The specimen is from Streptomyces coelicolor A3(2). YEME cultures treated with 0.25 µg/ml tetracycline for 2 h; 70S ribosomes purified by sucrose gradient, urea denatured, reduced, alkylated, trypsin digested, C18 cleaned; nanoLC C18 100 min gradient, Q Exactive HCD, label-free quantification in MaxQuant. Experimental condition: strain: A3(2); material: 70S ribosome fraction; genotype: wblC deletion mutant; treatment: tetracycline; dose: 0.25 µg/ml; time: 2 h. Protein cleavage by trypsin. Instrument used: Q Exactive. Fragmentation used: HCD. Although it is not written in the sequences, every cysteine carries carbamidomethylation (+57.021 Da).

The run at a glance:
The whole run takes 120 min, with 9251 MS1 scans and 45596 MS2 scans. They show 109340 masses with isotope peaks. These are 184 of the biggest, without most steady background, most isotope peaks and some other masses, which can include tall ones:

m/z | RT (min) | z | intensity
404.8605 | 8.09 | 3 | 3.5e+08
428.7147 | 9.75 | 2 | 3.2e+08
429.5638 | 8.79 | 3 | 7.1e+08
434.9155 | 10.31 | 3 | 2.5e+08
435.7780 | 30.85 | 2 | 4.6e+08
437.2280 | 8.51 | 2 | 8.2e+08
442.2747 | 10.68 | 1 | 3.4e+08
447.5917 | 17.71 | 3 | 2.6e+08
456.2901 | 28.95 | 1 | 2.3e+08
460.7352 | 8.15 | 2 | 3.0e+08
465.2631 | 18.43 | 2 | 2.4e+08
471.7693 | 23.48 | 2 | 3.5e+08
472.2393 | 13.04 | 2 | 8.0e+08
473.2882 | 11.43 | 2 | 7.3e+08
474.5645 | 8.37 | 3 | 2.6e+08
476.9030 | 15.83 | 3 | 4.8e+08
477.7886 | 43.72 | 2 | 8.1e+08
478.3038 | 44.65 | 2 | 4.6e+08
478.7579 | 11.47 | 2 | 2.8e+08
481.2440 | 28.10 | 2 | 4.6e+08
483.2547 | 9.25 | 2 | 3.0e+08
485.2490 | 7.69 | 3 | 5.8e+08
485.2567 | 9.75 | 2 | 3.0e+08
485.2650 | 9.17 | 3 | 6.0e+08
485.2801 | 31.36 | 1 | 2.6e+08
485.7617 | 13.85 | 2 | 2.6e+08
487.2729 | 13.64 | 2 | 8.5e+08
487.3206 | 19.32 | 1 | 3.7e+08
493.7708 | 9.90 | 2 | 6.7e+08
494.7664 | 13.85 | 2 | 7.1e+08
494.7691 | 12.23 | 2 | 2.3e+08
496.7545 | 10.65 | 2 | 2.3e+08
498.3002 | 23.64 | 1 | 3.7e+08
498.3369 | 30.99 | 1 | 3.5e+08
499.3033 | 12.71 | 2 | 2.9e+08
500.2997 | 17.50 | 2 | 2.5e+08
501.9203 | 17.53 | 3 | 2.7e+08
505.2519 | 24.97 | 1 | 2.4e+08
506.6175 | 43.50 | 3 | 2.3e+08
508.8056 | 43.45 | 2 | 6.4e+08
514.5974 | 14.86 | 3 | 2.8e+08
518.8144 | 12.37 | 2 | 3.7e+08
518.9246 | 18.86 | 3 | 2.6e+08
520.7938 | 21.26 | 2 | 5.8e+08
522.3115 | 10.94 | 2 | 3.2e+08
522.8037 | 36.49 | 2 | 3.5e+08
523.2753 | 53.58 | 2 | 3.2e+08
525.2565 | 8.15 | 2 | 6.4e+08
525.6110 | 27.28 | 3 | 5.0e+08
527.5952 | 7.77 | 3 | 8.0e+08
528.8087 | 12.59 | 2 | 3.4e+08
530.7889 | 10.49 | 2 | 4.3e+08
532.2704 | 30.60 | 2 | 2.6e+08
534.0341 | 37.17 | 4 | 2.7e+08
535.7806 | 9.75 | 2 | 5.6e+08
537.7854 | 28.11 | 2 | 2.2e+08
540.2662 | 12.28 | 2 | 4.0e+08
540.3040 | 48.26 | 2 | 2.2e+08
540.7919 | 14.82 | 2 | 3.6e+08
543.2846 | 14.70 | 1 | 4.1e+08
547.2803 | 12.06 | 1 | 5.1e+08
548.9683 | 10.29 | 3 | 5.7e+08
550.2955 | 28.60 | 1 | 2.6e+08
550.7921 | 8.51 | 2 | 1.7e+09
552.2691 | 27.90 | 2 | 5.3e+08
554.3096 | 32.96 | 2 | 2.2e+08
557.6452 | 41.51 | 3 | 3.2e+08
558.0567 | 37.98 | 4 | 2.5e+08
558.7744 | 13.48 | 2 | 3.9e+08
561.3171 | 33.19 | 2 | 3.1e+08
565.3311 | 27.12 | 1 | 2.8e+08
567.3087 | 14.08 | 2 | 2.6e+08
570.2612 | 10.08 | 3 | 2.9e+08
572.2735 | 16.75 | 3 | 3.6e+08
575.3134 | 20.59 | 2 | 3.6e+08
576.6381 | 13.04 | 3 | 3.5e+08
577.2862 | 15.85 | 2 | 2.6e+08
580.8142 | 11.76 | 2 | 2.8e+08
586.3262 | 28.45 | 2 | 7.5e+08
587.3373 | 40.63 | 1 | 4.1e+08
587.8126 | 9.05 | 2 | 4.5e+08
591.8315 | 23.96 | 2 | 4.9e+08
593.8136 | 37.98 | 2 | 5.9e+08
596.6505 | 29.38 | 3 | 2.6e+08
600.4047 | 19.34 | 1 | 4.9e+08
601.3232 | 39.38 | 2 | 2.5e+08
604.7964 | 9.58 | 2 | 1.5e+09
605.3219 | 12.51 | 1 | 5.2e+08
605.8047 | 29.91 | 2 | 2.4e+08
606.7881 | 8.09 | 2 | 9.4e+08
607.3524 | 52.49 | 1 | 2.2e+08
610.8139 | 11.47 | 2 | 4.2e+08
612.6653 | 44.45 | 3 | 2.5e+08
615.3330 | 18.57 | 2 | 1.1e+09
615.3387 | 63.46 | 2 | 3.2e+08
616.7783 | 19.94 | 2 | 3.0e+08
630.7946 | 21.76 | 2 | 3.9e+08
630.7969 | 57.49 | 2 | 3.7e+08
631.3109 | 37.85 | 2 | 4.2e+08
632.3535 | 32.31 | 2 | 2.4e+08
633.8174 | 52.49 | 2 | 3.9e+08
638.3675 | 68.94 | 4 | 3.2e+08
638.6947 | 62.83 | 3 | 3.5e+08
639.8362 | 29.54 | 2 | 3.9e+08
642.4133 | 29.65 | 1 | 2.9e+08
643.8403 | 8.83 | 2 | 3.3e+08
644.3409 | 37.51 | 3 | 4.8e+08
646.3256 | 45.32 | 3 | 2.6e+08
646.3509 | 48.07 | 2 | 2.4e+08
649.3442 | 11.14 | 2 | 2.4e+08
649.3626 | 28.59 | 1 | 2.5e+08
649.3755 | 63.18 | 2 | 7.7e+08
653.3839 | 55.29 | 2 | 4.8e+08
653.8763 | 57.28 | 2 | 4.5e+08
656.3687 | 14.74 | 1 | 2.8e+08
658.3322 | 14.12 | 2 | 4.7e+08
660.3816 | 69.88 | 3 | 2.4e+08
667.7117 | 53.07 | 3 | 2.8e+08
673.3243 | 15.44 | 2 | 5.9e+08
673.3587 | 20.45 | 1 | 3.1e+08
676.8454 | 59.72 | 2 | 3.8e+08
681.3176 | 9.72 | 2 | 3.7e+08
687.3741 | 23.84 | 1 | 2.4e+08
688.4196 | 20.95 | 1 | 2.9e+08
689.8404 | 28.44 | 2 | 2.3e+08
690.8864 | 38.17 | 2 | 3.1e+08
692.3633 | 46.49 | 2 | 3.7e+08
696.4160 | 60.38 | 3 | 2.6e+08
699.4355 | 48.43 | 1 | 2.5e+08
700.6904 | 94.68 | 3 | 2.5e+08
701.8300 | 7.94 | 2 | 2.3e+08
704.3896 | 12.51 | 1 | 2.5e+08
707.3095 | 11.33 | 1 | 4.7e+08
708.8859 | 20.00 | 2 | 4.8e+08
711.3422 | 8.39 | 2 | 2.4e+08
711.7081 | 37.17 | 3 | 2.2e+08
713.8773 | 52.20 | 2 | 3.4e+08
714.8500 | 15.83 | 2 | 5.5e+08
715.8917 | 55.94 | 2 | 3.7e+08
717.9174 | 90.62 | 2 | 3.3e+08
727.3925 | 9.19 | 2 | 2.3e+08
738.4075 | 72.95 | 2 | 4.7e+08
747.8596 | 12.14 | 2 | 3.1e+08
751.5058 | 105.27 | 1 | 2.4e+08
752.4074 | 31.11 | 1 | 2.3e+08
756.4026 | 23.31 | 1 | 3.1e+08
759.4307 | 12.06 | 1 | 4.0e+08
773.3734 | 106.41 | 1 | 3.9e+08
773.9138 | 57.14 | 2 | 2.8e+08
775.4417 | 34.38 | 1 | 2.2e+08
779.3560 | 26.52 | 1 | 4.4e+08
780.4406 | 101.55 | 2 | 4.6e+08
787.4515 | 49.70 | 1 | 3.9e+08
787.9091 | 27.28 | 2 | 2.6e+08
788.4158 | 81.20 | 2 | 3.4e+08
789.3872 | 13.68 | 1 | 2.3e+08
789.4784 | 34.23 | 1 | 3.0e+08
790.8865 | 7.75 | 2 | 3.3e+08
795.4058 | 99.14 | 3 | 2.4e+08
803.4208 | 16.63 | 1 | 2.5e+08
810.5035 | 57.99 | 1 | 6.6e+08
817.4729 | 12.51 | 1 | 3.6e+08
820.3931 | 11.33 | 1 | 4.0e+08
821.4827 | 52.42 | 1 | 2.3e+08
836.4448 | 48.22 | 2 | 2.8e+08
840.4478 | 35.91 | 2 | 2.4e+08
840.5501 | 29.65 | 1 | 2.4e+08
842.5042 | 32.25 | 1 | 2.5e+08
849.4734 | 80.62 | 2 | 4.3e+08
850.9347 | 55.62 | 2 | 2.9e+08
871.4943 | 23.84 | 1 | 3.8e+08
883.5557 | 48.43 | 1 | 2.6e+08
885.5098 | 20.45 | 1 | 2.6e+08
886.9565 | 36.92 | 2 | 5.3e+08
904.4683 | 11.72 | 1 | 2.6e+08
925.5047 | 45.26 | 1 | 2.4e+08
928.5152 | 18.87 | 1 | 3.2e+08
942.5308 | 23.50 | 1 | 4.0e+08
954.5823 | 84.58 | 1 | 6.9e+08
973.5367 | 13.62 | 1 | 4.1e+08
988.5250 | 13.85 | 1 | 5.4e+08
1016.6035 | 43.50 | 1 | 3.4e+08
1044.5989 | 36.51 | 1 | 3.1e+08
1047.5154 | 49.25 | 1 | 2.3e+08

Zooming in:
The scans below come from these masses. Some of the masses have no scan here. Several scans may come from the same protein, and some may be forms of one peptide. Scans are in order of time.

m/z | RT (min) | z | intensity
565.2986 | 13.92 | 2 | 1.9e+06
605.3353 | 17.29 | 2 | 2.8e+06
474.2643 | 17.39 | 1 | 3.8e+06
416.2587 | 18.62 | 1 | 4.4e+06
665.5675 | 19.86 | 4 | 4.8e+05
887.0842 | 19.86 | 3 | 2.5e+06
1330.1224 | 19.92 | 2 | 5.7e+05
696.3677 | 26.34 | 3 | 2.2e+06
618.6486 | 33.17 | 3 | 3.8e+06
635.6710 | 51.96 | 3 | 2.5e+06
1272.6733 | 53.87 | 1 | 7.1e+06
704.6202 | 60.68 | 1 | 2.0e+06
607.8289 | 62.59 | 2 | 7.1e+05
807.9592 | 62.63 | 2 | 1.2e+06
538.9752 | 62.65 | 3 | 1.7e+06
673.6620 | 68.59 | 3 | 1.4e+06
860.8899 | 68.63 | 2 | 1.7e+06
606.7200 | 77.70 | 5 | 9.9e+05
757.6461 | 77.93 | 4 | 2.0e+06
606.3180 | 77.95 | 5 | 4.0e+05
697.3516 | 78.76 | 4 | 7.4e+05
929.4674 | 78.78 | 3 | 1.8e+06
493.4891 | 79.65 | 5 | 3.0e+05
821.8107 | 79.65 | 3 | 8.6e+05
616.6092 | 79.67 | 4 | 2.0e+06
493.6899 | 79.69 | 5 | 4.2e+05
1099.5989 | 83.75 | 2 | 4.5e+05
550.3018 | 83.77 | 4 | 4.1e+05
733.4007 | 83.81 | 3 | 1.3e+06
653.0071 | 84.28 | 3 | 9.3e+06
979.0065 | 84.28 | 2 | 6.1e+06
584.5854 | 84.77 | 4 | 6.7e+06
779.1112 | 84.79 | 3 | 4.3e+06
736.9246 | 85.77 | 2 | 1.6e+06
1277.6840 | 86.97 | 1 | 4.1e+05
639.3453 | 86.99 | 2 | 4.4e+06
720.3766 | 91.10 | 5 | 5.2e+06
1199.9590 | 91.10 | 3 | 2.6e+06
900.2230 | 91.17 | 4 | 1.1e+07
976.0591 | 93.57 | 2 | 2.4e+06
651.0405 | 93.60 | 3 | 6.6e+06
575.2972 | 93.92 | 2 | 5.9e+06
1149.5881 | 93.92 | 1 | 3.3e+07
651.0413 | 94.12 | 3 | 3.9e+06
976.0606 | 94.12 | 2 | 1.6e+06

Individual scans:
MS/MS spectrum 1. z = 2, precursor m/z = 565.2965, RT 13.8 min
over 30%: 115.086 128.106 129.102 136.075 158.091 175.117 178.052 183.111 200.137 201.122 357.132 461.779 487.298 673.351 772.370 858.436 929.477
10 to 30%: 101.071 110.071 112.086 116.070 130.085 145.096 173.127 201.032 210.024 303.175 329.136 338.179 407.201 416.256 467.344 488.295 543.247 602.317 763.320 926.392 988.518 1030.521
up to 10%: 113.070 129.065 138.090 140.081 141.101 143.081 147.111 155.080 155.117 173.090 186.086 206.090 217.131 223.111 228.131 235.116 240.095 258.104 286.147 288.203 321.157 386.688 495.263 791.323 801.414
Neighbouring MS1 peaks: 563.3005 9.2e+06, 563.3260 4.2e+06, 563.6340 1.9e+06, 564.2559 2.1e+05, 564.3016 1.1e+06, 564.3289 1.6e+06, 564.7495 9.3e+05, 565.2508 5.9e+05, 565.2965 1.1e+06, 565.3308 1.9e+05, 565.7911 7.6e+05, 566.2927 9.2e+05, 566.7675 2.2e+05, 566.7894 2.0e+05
Assignment: VTAGQADALQR
How sure: 99%
From: tRNA (guanine-N(7)-)-methyltransferase (trmB, Q9F305)
Fragment assignments: 101.07: imm. Q, 112.09: imm. R-NH3, 158.09: y1-NH3, 173.13: a2, 175.12: y1, 183.11: b2-H2O, 201.12: b2, 258.10: int(ADA), 286.15: y2-NH3, 303.18: y2, 416.26: y3, 487.30: y4, 602.32: y5, 673.35: y6, 801.41: y7, 858.44: y8, 929.48: y9, 1030.52: y10

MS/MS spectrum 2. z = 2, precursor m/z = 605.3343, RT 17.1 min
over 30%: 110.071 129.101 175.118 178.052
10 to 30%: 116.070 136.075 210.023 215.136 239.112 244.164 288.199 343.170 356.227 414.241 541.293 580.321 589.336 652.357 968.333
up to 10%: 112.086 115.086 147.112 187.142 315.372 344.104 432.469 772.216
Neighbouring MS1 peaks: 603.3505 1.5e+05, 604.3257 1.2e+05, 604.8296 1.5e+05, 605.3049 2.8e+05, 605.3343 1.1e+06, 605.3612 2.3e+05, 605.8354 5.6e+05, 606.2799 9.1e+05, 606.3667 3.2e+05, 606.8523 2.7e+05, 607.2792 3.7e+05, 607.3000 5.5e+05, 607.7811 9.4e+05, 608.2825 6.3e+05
Assignment: no peptide assigned

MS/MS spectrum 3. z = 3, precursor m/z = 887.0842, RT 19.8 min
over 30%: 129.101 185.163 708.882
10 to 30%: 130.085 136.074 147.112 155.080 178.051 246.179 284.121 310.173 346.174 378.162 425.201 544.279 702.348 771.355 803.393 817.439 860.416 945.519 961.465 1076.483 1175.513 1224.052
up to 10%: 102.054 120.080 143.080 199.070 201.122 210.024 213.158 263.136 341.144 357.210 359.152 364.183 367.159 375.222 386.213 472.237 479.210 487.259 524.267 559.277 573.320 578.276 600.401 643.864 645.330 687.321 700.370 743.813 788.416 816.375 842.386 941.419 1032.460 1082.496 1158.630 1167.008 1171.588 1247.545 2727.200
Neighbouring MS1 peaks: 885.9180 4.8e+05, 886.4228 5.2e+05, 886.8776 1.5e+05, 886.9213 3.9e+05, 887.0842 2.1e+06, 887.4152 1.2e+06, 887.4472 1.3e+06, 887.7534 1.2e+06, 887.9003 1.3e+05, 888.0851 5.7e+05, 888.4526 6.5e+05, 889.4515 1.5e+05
Assignment: VIPGETVGREDTGTGNDTGTGTGTGPRG
How sure: 90%
From: Translocase protein (SCO3768, Q9F2L3)
Fragment assignments: 102.05: imm. E, 185.16: a2, 213.16: b2, 284.12: int(PGE), 386.21: y4, 472.24: y11-H2O++, 487.26: y5, 544.28: y6, 645.33: y7, 702.35: y8, 803.39: y9, 860.42: y10, 961.47: y11, 1076.48: y12, 1082.50: y23++, 1167.01: y25-NH3++, 1175.51: y25++, 1224.05: y26++, 1247.55: y14

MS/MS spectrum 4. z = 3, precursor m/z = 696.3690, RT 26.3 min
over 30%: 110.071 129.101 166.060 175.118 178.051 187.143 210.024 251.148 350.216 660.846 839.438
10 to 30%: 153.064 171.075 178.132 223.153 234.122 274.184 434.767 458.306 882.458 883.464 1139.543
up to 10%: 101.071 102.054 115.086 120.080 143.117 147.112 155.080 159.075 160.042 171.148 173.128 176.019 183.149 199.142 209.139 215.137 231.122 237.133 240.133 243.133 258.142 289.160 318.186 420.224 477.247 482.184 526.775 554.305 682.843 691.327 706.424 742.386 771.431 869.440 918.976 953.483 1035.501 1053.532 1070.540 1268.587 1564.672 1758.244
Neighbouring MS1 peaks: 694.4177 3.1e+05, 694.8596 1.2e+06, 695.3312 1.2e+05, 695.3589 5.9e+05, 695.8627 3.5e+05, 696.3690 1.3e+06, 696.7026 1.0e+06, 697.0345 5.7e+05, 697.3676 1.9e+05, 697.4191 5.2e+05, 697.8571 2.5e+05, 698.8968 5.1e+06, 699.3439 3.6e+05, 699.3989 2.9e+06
Assignment: unknown

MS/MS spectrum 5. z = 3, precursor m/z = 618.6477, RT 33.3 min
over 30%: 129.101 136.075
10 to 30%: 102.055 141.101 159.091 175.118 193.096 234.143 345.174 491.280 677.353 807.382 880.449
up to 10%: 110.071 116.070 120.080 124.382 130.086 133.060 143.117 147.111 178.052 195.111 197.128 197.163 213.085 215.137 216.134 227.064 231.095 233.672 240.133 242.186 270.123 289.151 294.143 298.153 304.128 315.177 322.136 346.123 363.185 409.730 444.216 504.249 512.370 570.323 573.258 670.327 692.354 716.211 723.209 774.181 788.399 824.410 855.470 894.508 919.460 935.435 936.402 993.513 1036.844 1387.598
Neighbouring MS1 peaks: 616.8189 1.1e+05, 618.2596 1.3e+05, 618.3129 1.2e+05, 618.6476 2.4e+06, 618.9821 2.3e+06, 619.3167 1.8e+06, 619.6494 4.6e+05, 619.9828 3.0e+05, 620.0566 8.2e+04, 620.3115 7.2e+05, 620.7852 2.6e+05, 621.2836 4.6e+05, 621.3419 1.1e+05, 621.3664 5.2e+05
Assignment: KLGYTEDQIEWKESK
How sure: 90%
From: Glutamate binding protein (gluB, O50494)
Fragment assignments: 102.06: imm. E, 129.10: y1-H2O, 130.09: y1-NH3, 136.08: imm. Y, 141.10: b3-H2O++, 147.11: y1, 159.09: imm. W, 216.13: y2-H2O, 234.14: y2, 242.19: b2, 304.13: int(GYT-H2O), 322.14: int(GYT), 345.17: y3-H2O, 346.12: int(TED), 363.19: y3, 491.28: y4, 573.26: int(EWKE), 677.35: y5, 692.35: b6, 788.40: y6-H2O, 807.38: b7, 935.44: b8

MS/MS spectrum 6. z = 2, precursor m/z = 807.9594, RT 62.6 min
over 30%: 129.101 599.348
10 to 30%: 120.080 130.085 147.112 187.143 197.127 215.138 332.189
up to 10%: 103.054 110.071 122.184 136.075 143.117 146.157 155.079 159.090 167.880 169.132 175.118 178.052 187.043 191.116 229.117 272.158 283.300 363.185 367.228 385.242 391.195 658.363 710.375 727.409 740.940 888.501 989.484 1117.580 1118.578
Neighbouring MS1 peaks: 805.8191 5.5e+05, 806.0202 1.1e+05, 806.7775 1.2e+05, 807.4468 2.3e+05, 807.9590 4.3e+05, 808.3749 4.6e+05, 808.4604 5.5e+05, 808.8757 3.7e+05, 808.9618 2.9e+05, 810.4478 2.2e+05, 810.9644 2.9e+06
Assignment: ITIGIKFDQPGLGQK
How sure: 99%
From: Glutamate binding protein (gluB, O50494)
Fragment assignments: 120.08: imm. F, 129.10: y1-H2O, 130.09: y1-NH3, 147.11: y1, 155.08: int(PG), 187.14: a2, 197.13: b2-H2O, 215.14: b2, 272.16: int(TIG), 332.19: y3, 367.23: b4-H2O, 385.24: b4, 391.20: int(KFD), 599.35: y6, 710.38: y7-NH3, 727.41: y7, 888.50: b8, 989.48: y9, 1117.58: y10, 1118.58: y10 13C

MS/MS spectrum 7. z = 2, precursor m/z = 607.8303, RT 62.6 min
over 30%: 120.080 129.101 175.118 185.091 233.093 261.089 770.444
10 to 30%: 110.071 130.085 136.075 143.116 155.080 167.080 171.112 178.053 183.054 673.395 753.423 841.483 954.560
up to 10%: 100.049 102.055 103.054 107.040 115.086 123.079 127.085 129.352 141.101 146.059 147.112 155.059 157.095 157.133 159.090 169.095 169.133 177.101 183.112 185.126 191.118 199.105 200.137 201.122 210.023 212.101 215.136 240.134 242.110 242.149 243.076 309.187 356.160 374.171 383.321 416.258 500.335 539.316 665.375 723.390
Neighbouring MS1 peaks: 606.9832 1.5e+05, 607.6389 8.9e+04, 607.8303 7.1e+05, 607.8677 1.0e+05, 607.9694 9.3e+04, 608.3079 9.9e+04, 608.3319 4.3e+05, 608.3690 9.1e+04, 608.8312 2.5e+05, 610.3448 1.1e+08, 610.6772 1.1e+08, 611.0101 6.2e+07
Assignment: EMLAPGSLAGLR
How sure: 99%
From: tRNA (guanine-N(7)-)-methyltransferase (trmB, Q9F305)
Fragment assignments: 102.06: a1, 175.12: y1, 233.09: a2, 242.11: int(PGS), 242.15: int(LAG), 243.08: b2-H2O, 261.09: b2, 356.16: b3-H2O, 374.17: b3, 416.26: y4, 673.40: y7, 753.42: y8-NH3, 770.44: y8, 841.48: y9, 954.56: y10

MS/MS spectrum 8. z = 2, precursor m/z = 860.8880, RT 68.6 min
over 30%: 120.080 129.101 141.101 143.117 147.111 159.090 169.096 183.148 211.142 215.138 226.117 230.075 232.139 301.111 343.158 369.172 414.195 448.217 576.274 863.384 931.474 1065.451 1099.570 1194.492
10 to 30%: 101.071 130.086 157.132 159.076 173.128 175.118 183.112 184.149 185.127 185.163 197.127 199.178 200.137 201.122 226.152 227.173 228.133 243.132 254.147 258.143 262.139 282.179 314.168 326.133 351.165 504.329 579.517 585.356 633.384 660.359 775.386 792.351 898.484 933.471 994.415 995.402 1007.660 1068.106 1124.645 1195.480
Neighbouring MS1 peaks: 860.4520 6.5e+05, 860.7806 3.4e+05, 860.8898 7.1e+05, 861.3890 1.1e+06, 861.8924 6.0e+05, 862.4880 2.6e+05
Assignment: INDALEAMATDGAWDK
How sure: 99%
From: Glutamate binding protein (gluB, O50494)
Fragment assignments: 129.10: y1-H2O, 130.09: y1-NH3, 147.11: y1, 159.09: imm. W, 200.14: a2, 228.13: b2, 262.14: y2, 301.11: int(NDA), 314.17: int(ALE), 326.13: b3-NH3, 343.16: b3, 414.20: b4, 448.22: y3, 576.27: y5, 792.35: y7, 863.38: y8, 994.42: y9, 1065.45: y10, 1194.49: y11

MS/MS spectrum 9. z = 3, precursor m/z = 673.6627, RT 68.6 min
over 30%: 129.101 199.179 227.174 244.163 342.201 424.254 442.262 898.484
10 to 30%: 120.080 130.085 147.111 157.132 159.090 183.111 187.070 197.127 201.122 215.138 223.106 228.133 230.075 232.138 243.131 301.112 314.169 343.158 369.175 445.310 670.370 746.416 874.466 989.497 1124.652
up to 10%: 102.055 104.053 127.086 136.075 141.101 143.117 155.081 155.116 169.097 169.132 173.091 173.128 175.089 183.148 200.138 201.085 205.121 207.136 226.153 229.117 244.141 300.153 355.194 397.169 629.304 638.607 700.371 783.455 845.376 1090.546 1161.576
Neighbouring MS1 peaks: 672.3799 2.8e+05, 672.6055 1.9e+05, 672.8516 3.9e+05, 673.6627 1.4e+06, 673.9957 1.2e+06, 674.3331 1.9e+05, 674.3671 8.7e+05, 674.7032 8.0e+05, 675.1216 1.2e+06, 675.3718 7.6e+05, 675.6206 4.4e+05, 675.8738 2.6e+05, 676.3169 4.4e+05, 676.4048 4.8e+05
Relative to scan 8, this peptide measures about 298.20 Da heavier. The peaks in common include that scan's b2, b3 and y1. Shifted by that mass: scan 8's y3 to 746.42 (y6 here), y5 to 874.47 (y8 here), y7 to 1090.55 (y10 here), y8 to 1161.58 (y11 here).
Assignment: INDALEAMATDGAWDKAVK
How sure: 99%
From: Glutamate binding protein (gluB, O50494)
Fragment assignments: 102.06: imm. E, 104.05: imm. M, 129.10: y1-H2O, 130.09: y1-NH3, 147.11: y1, 159.09: imm. W, 200.14: a2, 228.13: b2, 343.16: b3, 397.17: b4-NH3, 445.31: y4, 746.42: y6, 874.47: y8, 989.50: y9, 1090.55: y10, 1161.58: y11

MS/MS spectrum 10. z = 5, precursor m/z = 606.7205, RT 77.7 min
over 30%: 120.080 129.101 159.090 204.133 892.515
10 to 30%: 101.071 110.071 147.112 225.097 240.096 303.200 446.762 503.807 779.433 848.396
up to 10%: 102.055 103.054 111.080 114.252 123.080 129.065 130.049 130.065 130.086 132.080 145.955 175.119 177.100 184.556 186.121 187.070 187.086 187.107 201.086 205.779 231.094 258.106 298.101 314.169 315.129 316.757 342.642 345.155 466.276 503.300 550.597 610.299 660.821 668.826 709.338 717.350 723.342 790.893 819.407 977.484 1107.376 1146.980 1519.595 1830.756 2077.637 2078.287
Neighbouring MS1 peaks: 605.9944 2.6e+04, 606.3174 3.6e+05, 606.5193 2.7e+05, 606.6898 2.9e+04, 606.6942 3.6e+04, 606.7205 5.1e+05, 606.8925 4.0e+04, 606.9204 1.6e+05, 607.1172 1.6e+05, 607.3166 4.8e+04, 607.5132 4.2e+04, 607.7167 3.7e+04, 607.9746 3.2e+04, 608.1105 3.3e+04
Assignment: IKSHIAEILQQEGFITGWKTEDAEVGK selected as M+2
How sure: 90%
From: Small ribosomal subunit protein uS8 (rpsH, P49399)
Fragment assignments: 101.07: imm. Q, 102.06: imm. E, 110.07: imm. H, 120.08: imm. F, 129.10: y1-H2O, 130.09: y1-NH3, 147.11: y1, 159.09: imm. W, 186.12: y2-H2O, 187.07: int(EG), 187.11: y2-NH3, 201.09: int(AE), 204.13: y2, 225.10: int(SH), 231.09: int(TE), 240.10: int(QE-H2O), 258.11: int(QE), 303.20: y3, 314.17: int(IAE), 315.13: int(QEG), 345.16: int(TGW), 446.76: b8++, 466.28: b4, 503.30: b9++, 610.30: y11++, 660.82: y12++, 717.35: y13++, 779.43: b7, 790.89: y14++, 819.41: y15++, 848.40: y8, 892.52: b8

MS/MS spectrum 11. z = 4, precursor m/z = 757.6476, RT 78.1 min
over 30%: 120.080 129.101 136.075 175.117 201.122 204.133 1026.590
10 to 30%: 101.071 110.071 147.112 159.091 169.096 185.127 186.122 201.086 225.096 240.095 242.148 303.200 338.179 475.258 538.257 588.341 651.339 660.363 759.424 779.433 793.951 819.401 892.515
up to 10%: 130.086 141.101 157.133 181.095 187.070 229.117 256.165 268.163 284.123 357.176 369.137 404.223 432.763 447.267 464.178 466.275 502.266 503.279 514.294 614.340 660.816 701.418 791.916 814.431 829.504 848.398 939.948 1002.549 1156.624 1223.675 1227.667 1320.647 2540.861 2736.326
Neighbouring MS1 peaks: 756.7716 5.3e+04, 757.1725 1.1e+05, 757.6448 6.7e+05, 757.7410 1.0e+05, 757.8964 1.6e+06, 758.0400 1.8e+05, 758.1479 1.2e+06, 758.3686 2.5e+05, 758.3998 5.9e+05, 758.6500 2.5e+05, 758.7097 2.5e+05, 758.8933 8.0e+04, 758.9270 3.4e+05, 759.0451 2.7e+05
Assignment: IKSHIAEILQQEGFITGWKTEDAEVGK
How sure: 90%
From: Small ribosomal subunit protein uS8 (rpsH, P49399)
Fragment assignments: 101.07: imm. Q, 110.07: imm. H, 120.08: imm. F, 129.10: y1-H2O, 130.09: y1-NH3, 147.11: y1, 159.09: imm. W, 186.12: y2-H2O, 204.13: y2, 303.20: y3, 338.18: int(SHI), 357.18: int(AEVG), 466.28: b4, 503.28: y5, 660.82: y12++, 779.43: b7, 819.40: y15++, 848.40: y8, 892.52: b8, 1320.65: y12

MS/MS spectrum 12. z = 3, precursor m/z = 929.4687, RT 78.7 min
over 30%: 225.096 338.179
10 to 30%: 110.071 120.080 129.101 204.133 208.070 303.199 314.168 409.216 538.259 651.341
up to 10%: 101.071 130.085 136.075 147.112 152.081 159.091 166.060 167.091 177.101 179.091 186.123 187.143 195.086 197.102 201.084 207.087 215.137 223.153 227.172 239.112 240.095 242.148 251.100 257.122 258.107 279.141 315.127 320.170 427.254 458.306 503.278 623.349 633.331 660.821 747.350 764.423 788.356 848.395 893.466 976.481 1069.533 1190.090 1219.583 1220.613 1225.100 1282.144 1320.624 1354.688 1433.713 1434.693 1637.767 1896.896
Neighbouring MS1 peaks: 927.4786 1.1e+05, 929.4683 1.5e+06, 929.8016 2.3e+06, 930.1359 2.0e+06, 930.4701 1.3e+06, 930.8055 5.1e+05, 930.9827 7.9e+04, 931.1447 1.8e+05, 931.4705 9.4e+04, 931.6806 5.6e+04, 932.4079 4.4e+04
Compared with scan 11, this peptide measures about 241.18 Da lighter. Recurring here: that scan's y1, y2, y3, y5, y8, y12 and y12++. Shifted by that mass: that scan's b4 to 225.10 (b2 here), b7 to 538.26 (b5 here), b8 to 651.34 (b6 here).
Assignment: SHIAEILQQEGFITGWKTEDAEVGK
How sure: 99%
From: Small ribosomal subunit protein uS8 (rpsH, P49399)
Fragment assignments: 101.07: imm. Q, 110.07: imm. H, 120.08: imm. F, 129.10: y1-H2O, 130.09: y1-NH3, 147.11: y1, 159.09: imm. W, 186.12: y2-H2O, 187.14: int(IT-CO), 197.10: a2, 201.08: int(AE), 204.13: y2, 207.09: b2-H2O, 215.14: int(IT), 225.10: b2, 227.17: int(IL), 240.10: int(QE-H2O), 242.15: int(LQ), 257.12: int(QQ), 258.11: int(QE), 303.20: y3, 314.17: int(IAE), 315.13: int(QEG), 320.17: b3-H2O, 338.18: b3, 409.22: b4, 427.25: int(IAEI), 503.28: y5, 538.26: b5, 623.35: a6, 633.33: b6-H2O, 651.34: b6, 660.82: y12++, 747.35: y7, 764.42: b7, 848.40: y8, 976.48: y9, 1219.58: y11, 1225.10: y22++, 1320.62: y12, 1433.71: y13

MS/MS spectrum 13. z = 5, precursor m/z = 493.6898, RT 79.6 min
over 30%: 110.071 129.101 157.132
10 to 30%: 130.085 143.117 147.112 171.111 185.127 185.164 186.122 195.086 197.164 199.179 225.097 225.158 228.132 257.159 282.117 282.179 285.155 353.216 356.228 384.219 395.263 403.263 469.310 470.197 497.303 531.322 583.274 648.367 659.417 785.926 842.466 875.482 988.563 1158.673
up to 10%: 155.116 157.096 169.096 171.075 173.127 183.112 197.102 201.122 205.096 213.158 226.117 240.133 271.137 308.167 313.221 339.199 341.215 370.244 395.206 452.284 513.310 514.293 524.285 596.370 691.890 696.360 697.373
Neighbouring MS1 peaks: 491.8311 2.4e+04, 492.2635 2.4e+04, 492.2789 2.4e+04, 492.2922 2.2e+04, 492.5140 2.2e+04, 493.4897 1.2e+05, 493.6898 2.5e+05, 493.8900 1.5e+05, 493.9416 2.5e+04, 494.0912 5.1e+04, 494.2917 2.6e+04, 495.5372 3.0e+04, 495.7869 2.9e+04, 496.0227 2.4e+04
Assignment: VLGGLGVAIISTSHGLLTDKQAGKK selected as M+1
How sure: 99%
From: Small ribosomal subunit protein uS8 (rpsH, P49399)
Fragment assignments: 110.07: imm. H, 129.10: y1-H2O, 130.09: y1-NH3, 147.11: y1, 185.16: a2, 213.16: b2, 228.13: int(LGG), 257.16: int(AGK), 282.12: int(SHG), 285.16: int(GGLG), 308.17: int(HGL), 341.22: int(LGGL), 403.26: y4, 469.31: a6, 497.30: b6, 514.29: y5-NH3, 524.29: y15+++, 531.32: y5, 596.37: b7, 648.37: y12++, 659.42: y6, 691.89: y13++, 785.93: y15++, 842.47: y16++, 875.48: y8, 988.56: y9, 1158.67: y11

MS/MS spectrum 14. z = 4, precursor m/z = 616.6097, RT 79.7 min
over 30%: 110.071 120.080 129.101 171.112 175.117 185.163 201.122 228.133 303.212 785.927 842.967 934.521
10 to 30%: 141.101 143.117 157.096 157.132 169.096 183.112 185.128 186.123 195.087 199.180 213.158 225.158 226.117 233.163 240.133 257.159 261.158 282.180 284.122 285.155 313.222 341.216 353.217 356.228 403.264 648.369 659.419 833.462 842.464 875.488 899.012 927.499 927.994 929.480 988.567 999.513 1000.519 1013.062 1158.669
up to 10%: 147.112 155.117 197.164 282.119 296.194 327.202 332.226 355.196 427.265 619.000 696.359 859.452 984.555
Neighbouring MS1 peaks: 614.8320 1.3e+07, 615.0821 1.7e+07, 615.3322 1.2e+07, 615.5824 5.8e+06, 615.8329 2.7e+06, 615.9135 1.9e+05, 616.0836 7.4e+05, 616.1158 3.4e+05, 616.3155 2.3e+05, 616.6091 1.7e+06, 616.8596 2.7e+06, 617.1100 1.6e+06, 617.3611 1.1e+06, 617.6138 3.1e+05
Assignment: VLGGLGVAIISTSHGLLTDKQAGKK
How sure: 99%
From: Small ribosomal subunit protein uS8 (rpsH, P49399)
Fragment assignments: 110.07: imm. H, 129.10: y1-H2O, 147.11: y1, 185.16: a2, 213.16: b2, 228.13: int(LGG), 257.16: int(AGK), 282.12: int(SHG), 285.16: int(GGLG), 327.20: b4, 332.23: y3, 341.22: int(LGGL), 403.26: y4, 648.37: y12++, 659.42: y6, 785.93: y15++, 833.46: y16-H2O++, 842.46: y16++, 842.97: y16++ 13C, 875.49: y8, 899.01: y17++, 934.52: y18++, 988.57: y9, 1158.67: y11

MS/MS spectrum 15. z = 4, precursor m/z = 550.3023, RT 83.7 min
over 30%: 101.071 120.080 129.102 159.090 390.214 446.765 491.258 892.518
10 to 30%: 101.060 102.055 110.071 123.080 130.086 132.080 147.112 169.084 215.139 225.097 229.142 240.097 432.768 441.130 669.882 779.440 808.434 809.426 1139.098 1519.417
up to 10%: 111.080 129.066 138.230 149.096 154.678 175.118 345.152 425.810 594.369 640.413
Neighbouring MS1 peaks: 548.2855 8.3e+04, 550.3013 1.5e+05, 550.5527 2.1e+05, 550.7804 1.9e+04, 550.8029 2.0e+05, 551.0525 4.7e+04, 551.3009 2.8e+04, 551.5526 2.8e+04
Relative to scan 11, the neutral mass is about 829.38 Da lighter. Shared peaks include that scan's b7, b8 and y1. Moved by the same mass: that scan's y12 to 491.26 (y4 here).
Assignment: IKSHIAEILQQEGFITGWK
How sure: 90%
From: Small ribosomal subunit protein uS8 (rpsH, P49399)
Fragment assignments: 101.07: imm. Q, 102.06: imm. E, 110.07: imm. H, 120.08: imm. F, 129.10: y1-H2O, 130.09: y1-NH3, 147.11: y1, 159.09: imm. W, 215.14: int(IT), 225.10: int(SH), 345.15: int(TGW), 390.21: y3, 446.77: b8++, 491.26: y4, 779.44: b7, 808.43: y7, 892.52: b8

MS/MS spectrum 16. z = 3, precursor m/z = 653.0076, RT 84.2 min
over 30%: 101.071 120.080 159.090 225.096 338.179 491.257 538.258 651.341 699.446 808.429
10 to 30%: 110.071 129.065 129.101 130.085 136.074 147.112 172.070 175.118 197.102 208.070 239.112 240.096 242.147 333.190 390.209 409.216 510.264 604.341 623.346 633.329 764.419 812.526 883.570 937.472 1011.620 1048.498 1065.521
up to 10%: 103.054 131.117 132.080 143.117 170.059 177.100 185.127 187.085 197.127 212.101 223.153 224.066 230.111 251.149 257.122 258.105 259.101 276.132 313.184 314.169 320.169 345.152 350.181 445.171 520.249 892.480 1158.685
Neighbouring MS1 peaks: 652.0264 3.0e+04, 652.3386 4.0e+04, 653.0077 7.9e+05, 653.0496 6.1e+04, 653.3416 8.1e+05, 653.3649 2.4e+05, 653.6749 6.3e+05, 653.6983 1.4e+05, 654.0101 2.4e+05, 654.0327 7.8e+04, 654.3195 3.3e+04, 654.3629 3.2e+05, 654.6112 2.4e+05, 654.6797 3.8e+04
Against scan 15, the neutral mass is about 241.18 Da lighter. Recurring here: scan 15's y1, y3, y4 and y7. Moved by the same mass: scan 15's b7 to 538.26 (b5 here), b8 to 651.34 (b6 here).
Assignment: SHIAEILQQEGFITGWK
How sure: 99%
From: Small ribosomal subunit protein uS8 (rpsH, P49399)
Fragment assignments: 101.07: imm. Q, 110.07: imm. H, 120.08: imm. F, 129.10: y1-H2O, 130.09: y1-NH3, 147.11: y1, 159.09: imm. W, 185.13: int(IA), 197.10: a2, 223.15: int(HI-CO), 225.10: b2, 230.11: int(QE-CO), 240.10: int(QE-H2O), 242.15: int(LQ), 251.15: int(HI), 257.12: int(QQ), 258.11: int(QE), 314.17: int(IAE), 320.17: b3-H2O, 333.19: y2, 338.18: b3, 345.15: int(TGW), 390.21: y3, 409.22: b4, 491.26: y4, 510.26: a5, 520.25: b5-H2O, 538.26: b5, 604.34: y5, 623.35: a6, 633.33: b6-H2O, 651.34: b6, 764.42: b7, 808.43: y7, 892.48: b8, 937.47: y8, 1048.50: y9-NH3, 1065.52: y9

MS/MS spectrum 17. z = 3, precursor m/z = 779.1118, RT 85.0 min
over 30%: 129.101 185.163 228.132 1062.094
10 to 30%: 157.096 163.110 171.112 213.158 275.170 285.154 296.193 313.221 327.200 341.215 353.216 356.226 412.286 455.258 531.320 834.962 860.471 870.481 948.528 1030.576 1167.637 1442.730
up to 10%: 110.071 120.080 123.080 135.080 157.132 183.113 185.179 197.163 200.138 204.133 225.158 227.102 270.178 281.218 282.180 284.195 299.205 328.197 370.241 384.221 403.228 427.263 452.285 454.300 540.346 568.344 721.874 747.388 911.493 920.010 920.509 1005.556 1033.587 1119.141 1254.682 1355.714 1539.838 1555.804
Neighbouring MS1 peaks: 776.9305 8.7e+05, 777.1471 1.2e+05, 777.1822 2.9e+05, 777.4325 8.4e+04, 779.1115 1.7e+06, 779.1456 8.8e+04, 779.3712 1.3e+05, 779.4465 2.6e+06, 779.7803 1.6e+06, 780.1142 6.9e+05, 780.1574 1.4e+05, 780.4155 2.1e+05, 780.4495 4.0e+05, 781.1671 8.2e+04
Compared with scan 14, the neutral mass is about 128.10 Da lighter. Shared peaks include scan 14's b2 and b4. Shifted by that mass: scan 14's y3 to 204.13 (y2 here), y4 to 275.17 (y3 here), y6 to 531.32 (y5 here), y8 to 747.39 (y7 here), y9 to 860.47 (y8 here).
Assignment: VLGGLGVAIISTSHGLLTDKQAGK
How sure: 99%
From: Small ribosomal subunit protein uS8 (rpsH, P49399)
Fragment assignments: 110.07: imm. H, 129.10: y1-H2O, 157.10: int(GV), 171.11: int(LG), 185.16: a2, 204.13: y2, 213.16: b2, 228.13: int(LGG), 270.18: b3, 275.17: y3, 284.20: int(VAI), 285.15: int(GGLG), 299.21: a4, 327.20: b4, 328.20: int(KQA), 341.22: int(LGGL), 403.23: y4, 531.32: y5, 721.87: y14++, 747.39: y7, 834.96: y16++, 860.47: y8, 870.48: y17++, 911.49: y18-NH3++, 920.01: y18++, 920.51: y18++ 13C, 948.53: y19++, 1030.58: y10, 1033.59: y21++, 1062.09: y22++, 1167.64: y11, 1254.68: y12, 1355.71: y13, 1442.73: y14, 1555.80: y15

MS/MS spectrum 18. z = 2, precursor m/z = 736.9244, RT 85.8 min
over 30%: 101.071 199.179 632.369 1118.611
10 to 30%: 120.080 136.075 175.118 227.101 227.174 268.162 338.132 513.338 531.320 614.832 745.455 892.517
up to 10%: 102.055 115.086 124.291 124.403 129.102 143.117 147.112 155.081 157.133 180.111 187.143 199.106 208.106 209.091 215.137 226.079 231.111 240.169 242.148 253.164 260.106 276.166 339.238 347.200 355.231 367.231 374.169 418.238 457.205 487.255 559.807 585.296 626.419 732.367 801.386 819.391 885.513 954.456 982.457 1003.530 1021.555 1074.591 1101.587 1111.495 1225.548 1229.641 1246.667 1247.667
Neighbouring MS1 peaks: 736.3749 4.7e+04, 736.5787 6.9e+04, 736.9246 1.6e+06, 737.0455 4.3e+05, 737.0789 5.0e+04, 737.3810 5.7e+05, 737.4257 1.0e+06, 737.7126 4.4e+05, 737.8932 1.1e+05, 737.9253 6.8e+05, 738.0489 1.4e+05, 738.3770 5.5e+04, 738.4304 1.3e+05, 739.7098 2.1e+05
Assignment: LIQPEFLTLAATR
How sure: 99%
From: tRNA (guanine-N(7)-)-methyltransferase (trmB, Q9F305)
Fragment assignments: 101.07: imm. Q, 102.06: imm. E, 120.08: imm. F, 175.12: y1, 187.14: int(LT-CO), 199.11: int(PE-CO), 199.18: a2, 209.09: int(PE-H2O), 215.14: int(LT), 227.10: int(PE), 227.17: b2, 242.15: int(IQ), 276.17: y2, 347.20: y3, 355.23: b3, 374.17: int(PEF), 418.24: y4, 531.32: y5, 559.81: y10++, 614.83: y11-H2O++, 632.37: y6, 745.46: y7, 892.52: y8, 1021.56: y9, 1101.59: y10-NH3, 1118.61: y10, 1229.64: y11-NH3, 1246.67: y11, 1247.67: y11 13C

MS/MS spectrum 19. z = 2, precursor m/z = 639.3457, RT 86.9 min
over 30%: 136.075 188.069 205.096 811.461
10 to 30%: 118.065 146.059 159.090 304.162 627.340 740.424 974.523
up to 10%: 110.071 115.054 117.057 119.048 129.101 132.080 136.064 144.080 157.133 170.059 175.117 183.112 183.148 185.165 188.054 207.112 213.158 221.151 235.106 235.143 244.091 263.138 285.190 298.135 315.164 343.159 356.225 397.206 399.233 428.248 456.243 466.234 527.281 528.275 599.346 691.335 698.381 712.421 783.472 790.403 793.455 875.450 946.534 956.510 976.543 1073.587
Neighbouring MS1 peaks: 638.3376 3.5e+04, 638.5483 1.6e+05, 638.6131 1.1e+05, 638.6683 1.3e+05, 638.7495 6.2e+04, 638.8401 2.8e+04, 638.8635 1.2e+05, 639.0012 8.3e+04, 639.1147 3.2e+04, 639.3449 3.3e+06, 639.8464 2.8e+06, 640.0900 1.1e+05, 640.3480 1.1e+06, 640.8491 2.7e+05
Assignment: KGVGGEVLAYVW
How sure: 99%
From: Small ribosomal subunit protein uS8 (rpsH, P49399)
Fragment assignments: 136.08: imm. Y, 159.09: imm. W, 185.17: int(VL-CO), 205.10: y1, 207.11: int(AY-CO), 213.16: int(VL), 235.11: int(AY), 235.14: int(YV-CO), 244.09: int(GGE), 263.14: int(YV), 285.19: b3, 304.16: y2, 343.16: int(VGGE), 399.23: b5, 528.28: b6, 599.35: a7, 627.34: b7, 740.42: b8, 793.46: b9-H2O, 811.46: b9, 946.53: a10, 956.51: b10-H2O, 974.52: b10, 1073.59: b11

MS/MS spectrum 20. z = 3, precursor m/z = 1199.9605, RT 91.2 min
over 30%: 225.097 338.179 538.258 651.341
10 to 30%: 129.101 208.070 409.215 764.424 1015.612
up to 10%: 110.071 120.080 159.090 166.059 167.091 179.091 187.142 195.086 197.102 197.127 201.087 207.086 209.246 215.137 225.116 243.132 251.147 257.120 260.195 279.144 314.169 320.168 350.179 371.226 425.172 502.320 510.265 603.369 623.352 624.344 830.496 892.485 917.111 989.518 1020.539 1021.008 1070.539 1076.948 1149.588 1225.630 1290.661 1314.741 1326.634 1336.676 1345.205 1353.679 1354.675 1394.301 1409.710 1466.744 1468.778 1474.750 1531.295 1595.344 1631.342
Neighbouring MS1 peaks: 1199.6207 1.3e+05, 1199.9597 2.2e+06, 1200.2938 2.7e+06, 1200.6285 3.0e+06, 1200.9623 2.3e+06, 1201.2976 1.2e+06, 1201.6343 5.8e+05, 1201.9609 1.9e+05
Compared with scan 12, this peptide measures about 811.48 Da heavier. The peaks in common include that scan's b2, b3, b4, b5, b6 and b7. Moved by the same mass: scan 12's y2 to 1015.61 (y9 here), y5 to 1314.74 (y12 here).
Assignment: SHIAEILQQEGFITGWKTEDAEVGKNLTLELK
How sure: 99%
From: Small ribosomal subunit protein uS8 (rpsH, P49399)
Fragment assignments: 110.07: imm. H, 120.08: imm. F, 129.10: y1-H2O, 159.09: imm. W, 187.14: int(IT-CO), 197.10: a2, 197.13: int(IT-H2O), 201.09: int(AE), 207.09: b2-H2O, 215.14: int(IT), 225.10: b2, 243.13: int(EI), 251.15: int(HI), 260.20: y2, 314.17: int(IAE), 320.17: b3-H2O, 338.18: b3, 371.23: y3-H2O, 409.22: b4, 502.32: y4, 510.27: a5, 538.26: b5, 603.37: y5, 651.34: b6, 764.42: b7, 830.50: y7, 892.49: b8, 1015.61: y9, 1020.54: b9, 1149.59: b10, 1314.74: y12, 1353.68: b12, 1354.68: b12 13C, 1466.74: b13, 1595.34: y28++

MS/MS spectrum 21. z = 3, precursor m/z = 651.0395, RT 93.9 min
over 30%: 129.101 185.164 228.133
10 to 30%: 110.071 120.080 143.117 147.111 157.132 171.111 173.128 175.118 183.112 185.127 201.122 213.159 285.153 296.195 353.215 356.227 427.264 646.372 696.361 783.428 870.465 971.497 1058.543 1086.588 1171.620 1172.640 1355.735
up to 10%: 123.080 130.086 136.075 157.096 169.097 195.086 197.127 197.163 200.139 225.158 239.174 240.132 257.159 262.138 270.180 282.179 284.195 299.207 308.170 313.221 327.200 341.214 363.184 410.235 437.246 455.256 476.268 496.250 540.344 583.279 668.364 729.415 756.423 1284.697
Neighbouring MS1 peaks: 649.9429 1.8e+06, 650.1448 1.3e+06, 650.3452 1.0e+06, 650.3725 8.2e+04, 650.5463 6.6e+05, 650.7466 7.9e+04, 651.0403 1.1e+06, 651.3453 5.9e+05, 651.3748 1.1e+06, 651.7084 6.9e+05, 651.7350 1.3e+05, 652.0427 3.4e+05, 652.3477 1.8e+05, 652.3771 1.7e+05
Compared with scan 17, the neutral mass is about 384.22 Da lighter. Shared peaks include scan 17's b2, b3 and b4. Shifted by that mass, divided by the ion's charge: that scan's y10 to 646.37 (y6 here), y11 to 783.43 (y7 here), y12 to 870.47 (y8 here), y13 to 971.50 (y9 here), y19++ to 756.42 (y15++ here).
Assignment: VLGGLGVAIISTSHGLLTDK
How sure: 99%
From: Small ribosomal subunit protein uS8 (rpsH, P49399)
Fragment assignments: 110.07: imm. H, 129.10: y1-H2O, 130.09: y1-NH3, 143.12: int(LG-CO), 147.11: y1, 157.10: int(GV), 157.13: int(AI-CO), 171.11: int(LG), 173.13: int(IS-CO), 183.11: int(IS-H2O), 185.13: int(AI), 185.16: a2, 195.09: int(HG), 201.12: int(IS), 213.16: b2, 228.13: int(LGG), 262.14: y2, 270.18: b3, 284.20: int(VAI), 285.15: int(GGLG), 299.21: a4, 308.17: int(HGL), 327.20: b4, 341.21: int(LGGL), 363.18: y3, 476.27: y4, 646.37: y6, 729.42: b16-H2O++, 756.42: y15++, 783.43: y7, 870.47: y8, 971.50: y9, 1058.54: y10, 1171.62: y11, 1284.70: y12, 1355.74: y13

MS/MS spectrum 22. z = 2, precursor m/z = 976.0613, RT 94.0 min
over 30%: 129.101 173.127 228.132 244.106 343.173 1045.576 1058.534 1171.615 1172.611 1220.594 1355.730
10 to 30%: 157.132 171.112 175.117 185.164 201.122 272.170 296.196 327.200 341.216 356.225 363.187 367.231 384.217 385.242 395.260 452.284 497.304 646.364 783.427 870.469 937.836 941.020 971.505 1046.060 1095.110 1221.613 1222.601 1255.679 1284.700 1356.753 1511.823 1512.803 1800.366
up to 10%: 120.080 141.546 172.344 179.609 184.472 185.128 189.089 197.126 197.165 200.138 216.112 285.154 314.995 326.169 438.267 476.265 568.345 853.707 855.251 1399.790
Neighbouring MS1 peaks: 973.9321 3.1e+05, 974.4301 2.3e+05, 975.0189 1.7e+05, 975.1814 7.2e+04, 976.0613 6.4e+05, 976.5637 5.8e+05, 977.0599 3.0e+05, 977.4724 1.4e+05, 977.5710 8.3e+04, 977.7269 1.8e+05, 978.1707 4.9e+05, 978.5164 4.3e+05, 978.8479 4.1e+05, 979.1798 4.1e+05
Same neutral mass as scan 21, at another charge and at about the same time. Recurring here: scan 21's y6, y7, y8, y9, y10, y11, y12 and y13.
Assignment: VLGGLGVAIISTSHGLLTDK
How sure: 99%
From: Small ribosomal subunit protein uS8 (rpsH, P49399)
Fragment assignments: 129.10: y1-H2O, 185.16: a2, 228.13: int(LGG), 285.15: int(GGLG), 327.20: b4, 341.22: int(LGGL), 363.19: y3, 385.24: int(AIIS), 476.27: y4, 497.30: b6, 646.36: y6, 783.43: y7, 870.47: y8, 971.51: y9, 1058.53: y10, 1171.62: y11, 1172.61: y11 13C, 1284.70: y12, 1355.73: y13, 1511.82: y15

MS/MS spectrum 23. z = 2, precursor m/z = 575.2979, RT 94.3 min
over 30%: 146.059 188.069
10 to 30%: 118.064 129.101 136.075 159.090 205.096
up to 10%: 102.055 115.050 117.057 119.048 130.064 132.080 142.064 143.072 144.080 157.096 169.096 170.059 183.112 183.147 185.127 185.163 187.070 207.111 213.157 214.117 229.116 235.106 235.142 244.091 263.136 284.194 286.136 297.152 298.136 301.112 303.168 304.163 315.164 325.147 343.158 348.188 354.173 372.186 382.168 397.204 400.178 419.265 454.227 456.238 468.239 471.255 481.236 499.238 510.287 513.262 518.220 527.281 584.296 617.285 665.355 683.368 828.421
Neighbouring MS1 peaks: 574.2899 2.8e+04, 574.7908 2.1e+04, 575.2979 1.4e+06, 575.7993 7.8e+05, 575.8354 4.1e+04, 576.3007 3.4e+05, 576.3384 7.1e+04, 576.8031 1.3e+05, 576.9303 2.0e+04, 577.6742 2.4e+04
Relative to scan 19, the neutral mass is about 128.10 Da lighter. Shared peaks include scan 19's y1 and y2. Shifted by that mass: scan 19's b3 to 157.10 (b2 here), b6 to 400.18 (b5 here), b9 to 683.37 (b8 here).
Assignment: GVGGEVLAYVW
How sure: 95%
From: Small ribosomal subunit protein uS8 (rpsH, P49399)
Fragment assignments: 102.06: imm. E, 129.10: a2, 136.08: imm. Y, 157.10: b2, 159.09: imm. W, 205.10: y1, 214.12: b3, 244.09: int(GGE), 284.19: int(VLA), 286.14: int(GEV), 304.16: y2, 343.16: int(VGGE), 348.19: int(LAY), 372.19: a5, 382.17: b5-H2O, 400.18: b5, 481.24: b6-H2O, 665.36: b8-H2O, 683.37: b8, 828.42: b9-H2O

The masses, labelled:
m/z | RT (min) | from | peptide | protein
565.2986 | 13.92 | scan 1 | VTAGQADALQR | trmB
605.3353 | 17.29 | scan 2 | unknown | -
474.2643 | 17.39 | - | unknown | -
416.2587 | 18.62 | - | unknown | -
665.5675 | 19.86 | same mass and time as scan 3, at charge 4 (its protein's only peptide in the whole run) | VIPGETVGREDTGTGNDTGTGTGTGPRG | Translocase protein (Q9F2L3) (rests on one peptide)
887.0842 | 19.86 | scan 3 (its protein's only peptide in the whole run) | VIPGETVGREDTGTGNDTGTGTGTGPRG | Translocase protein (Q9F2L3) (rests on one peptide)
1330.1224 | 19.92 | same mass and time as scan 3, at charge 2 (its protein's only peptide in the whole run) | VIPGETVGREDTGTGNDTGTGTGTGPRG | Translocase protein (Q9F2L3) (rests on one peptide)
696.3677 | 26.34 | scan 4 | unknown | -
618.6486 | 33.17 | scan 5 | KLGYTEDQIEWKESK | gluB
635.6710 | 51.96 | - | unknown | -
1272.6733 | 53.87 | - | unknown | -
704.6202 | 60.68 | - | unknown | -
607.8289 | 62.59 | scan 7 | EMLAPGSLAGLR | trmB
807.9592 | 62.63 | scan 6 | ITIGIKFDQPGLGQK | gluB
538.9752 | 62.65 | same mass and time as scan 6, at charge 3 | ITIGIKFDQPGLGQK | gluB
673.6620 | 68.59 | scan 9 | INDALEAMATDGAWDKAVK | gluB
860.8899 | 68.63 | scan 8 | INDALEAMATDGAWDK | gluB
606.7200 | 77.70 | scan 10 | IKSHIAEILQQEGFITGWKTEDAEVGK selected as M+2 | rpsH
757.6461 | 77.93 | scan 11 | IKSHIAEILQQEGFITGWKTEDAEVGK | rpsH
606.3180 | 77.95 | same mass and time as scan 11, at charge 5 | IKSHIAEILQQEGFITGWKTEDAEVGK | rpsH
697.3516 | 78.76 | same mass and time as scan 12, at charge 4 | SHIAEILQQEGFITGWKTEDAEVGK | rpsH
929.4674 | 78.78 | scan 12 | SHIAEILQQEGFITGWKTEDAEVGK | rpsH
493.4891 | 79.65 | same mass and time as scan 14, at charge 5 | VLGGLGVAIISTSHGLLTDKQAGKK | rpsH
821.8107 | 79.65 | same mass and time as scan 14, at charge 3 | VLGGLGVAIISTSHGLLTDKQAGKK | rpsH
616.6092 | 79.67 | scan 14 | VLGGLGVAIISTSHGLLTDKQAGKK | rpsH
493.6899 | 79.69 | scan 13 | VLGGLGVAIISTSHGLLTDKQAGKK selected as M+1 | rpsH
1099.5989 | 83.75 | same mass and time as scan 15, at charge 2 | IKSHIAEILQQEGFITGWK | rpsH
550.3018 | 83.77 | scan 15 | IKSHIAEILQQEGFITGWK | rpsH
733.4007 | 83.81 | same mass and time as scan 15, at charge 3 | IKSHIAEILQQEGFITGWK | rpsH
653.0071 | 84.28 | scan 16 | SHIAEILQQEGFITGWK | rpsH
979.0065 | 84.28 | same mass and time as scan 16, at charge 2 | SHIAEILQQEGFITGWK | rpsH
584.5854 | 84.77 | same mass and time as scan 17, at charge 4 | VLGGLGVAIISTSHGLLTDKQAGK | rpsH
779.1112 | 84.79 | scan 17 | VLGGLGVAIISTSHGLLTDKQAGK | rpsH
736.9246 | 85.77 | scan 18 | LIQPEFLTLAATR | trmB
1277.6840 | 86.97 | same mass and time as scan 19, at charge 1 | KGVGGEVLAYVW | rpsH
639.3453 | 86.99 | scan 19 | KGVGGEVLAYVW | rpsH
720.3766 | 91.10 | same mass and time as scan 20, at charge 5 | SHIAEILQQEGFITGWKTEDAEVGKNLTLELK | rpsH
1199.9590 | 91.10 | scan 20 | SHIAEILQQEGFITGWKTEDAEVGKNLTLELK | rpsH
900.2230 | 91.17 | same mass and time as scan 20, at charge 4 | SHIAEILQQEGFITGWKTEDAEVGKNLTLELK | rpsH
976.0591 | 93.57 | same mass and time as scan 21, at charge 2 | VLGGLGVAIISTSHGLLTDK | rpsH
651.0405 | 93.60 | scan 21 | VLGGLGVAIISTSHGLLTDK | rpsH
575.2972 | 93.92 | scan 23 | GVGGEVLAYVW | rpsH
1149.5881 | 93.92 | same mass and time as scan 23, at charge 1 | GVGGEVLAYVW | rpsH
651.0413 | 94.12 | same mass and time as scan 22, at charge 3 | VLGGLGVAIISTSHGLLTDK | rpsH
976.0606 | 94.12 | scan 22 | VLGGLGVAIISTSHGLLTDK | rpsH

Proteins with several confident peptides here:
- Scans 1, 7 and 18: 3 peptides of tRNA (guanine-N(7)-)-methyltransferase (trmB, Q9F305). These scans cover residues 53-63, 152-163 and 180-192 of its 271 residues.
- Scans 5, 6, 8 and 9: 4 peptides of Glutamate binding protein (gluB, O50494). These scans cover residues 40-54, 73-87 and 239-257 of its 278 residues.
- Scans 10, 11, 12, 13, 14, 15, 16, 17, 19, 20, 21, 22 and 23: 10 peptides of Small ribosomal subunit protein uS8 (rpsH, P49399). These scans cover residues 32-65 and 97-132 of its 132 residues.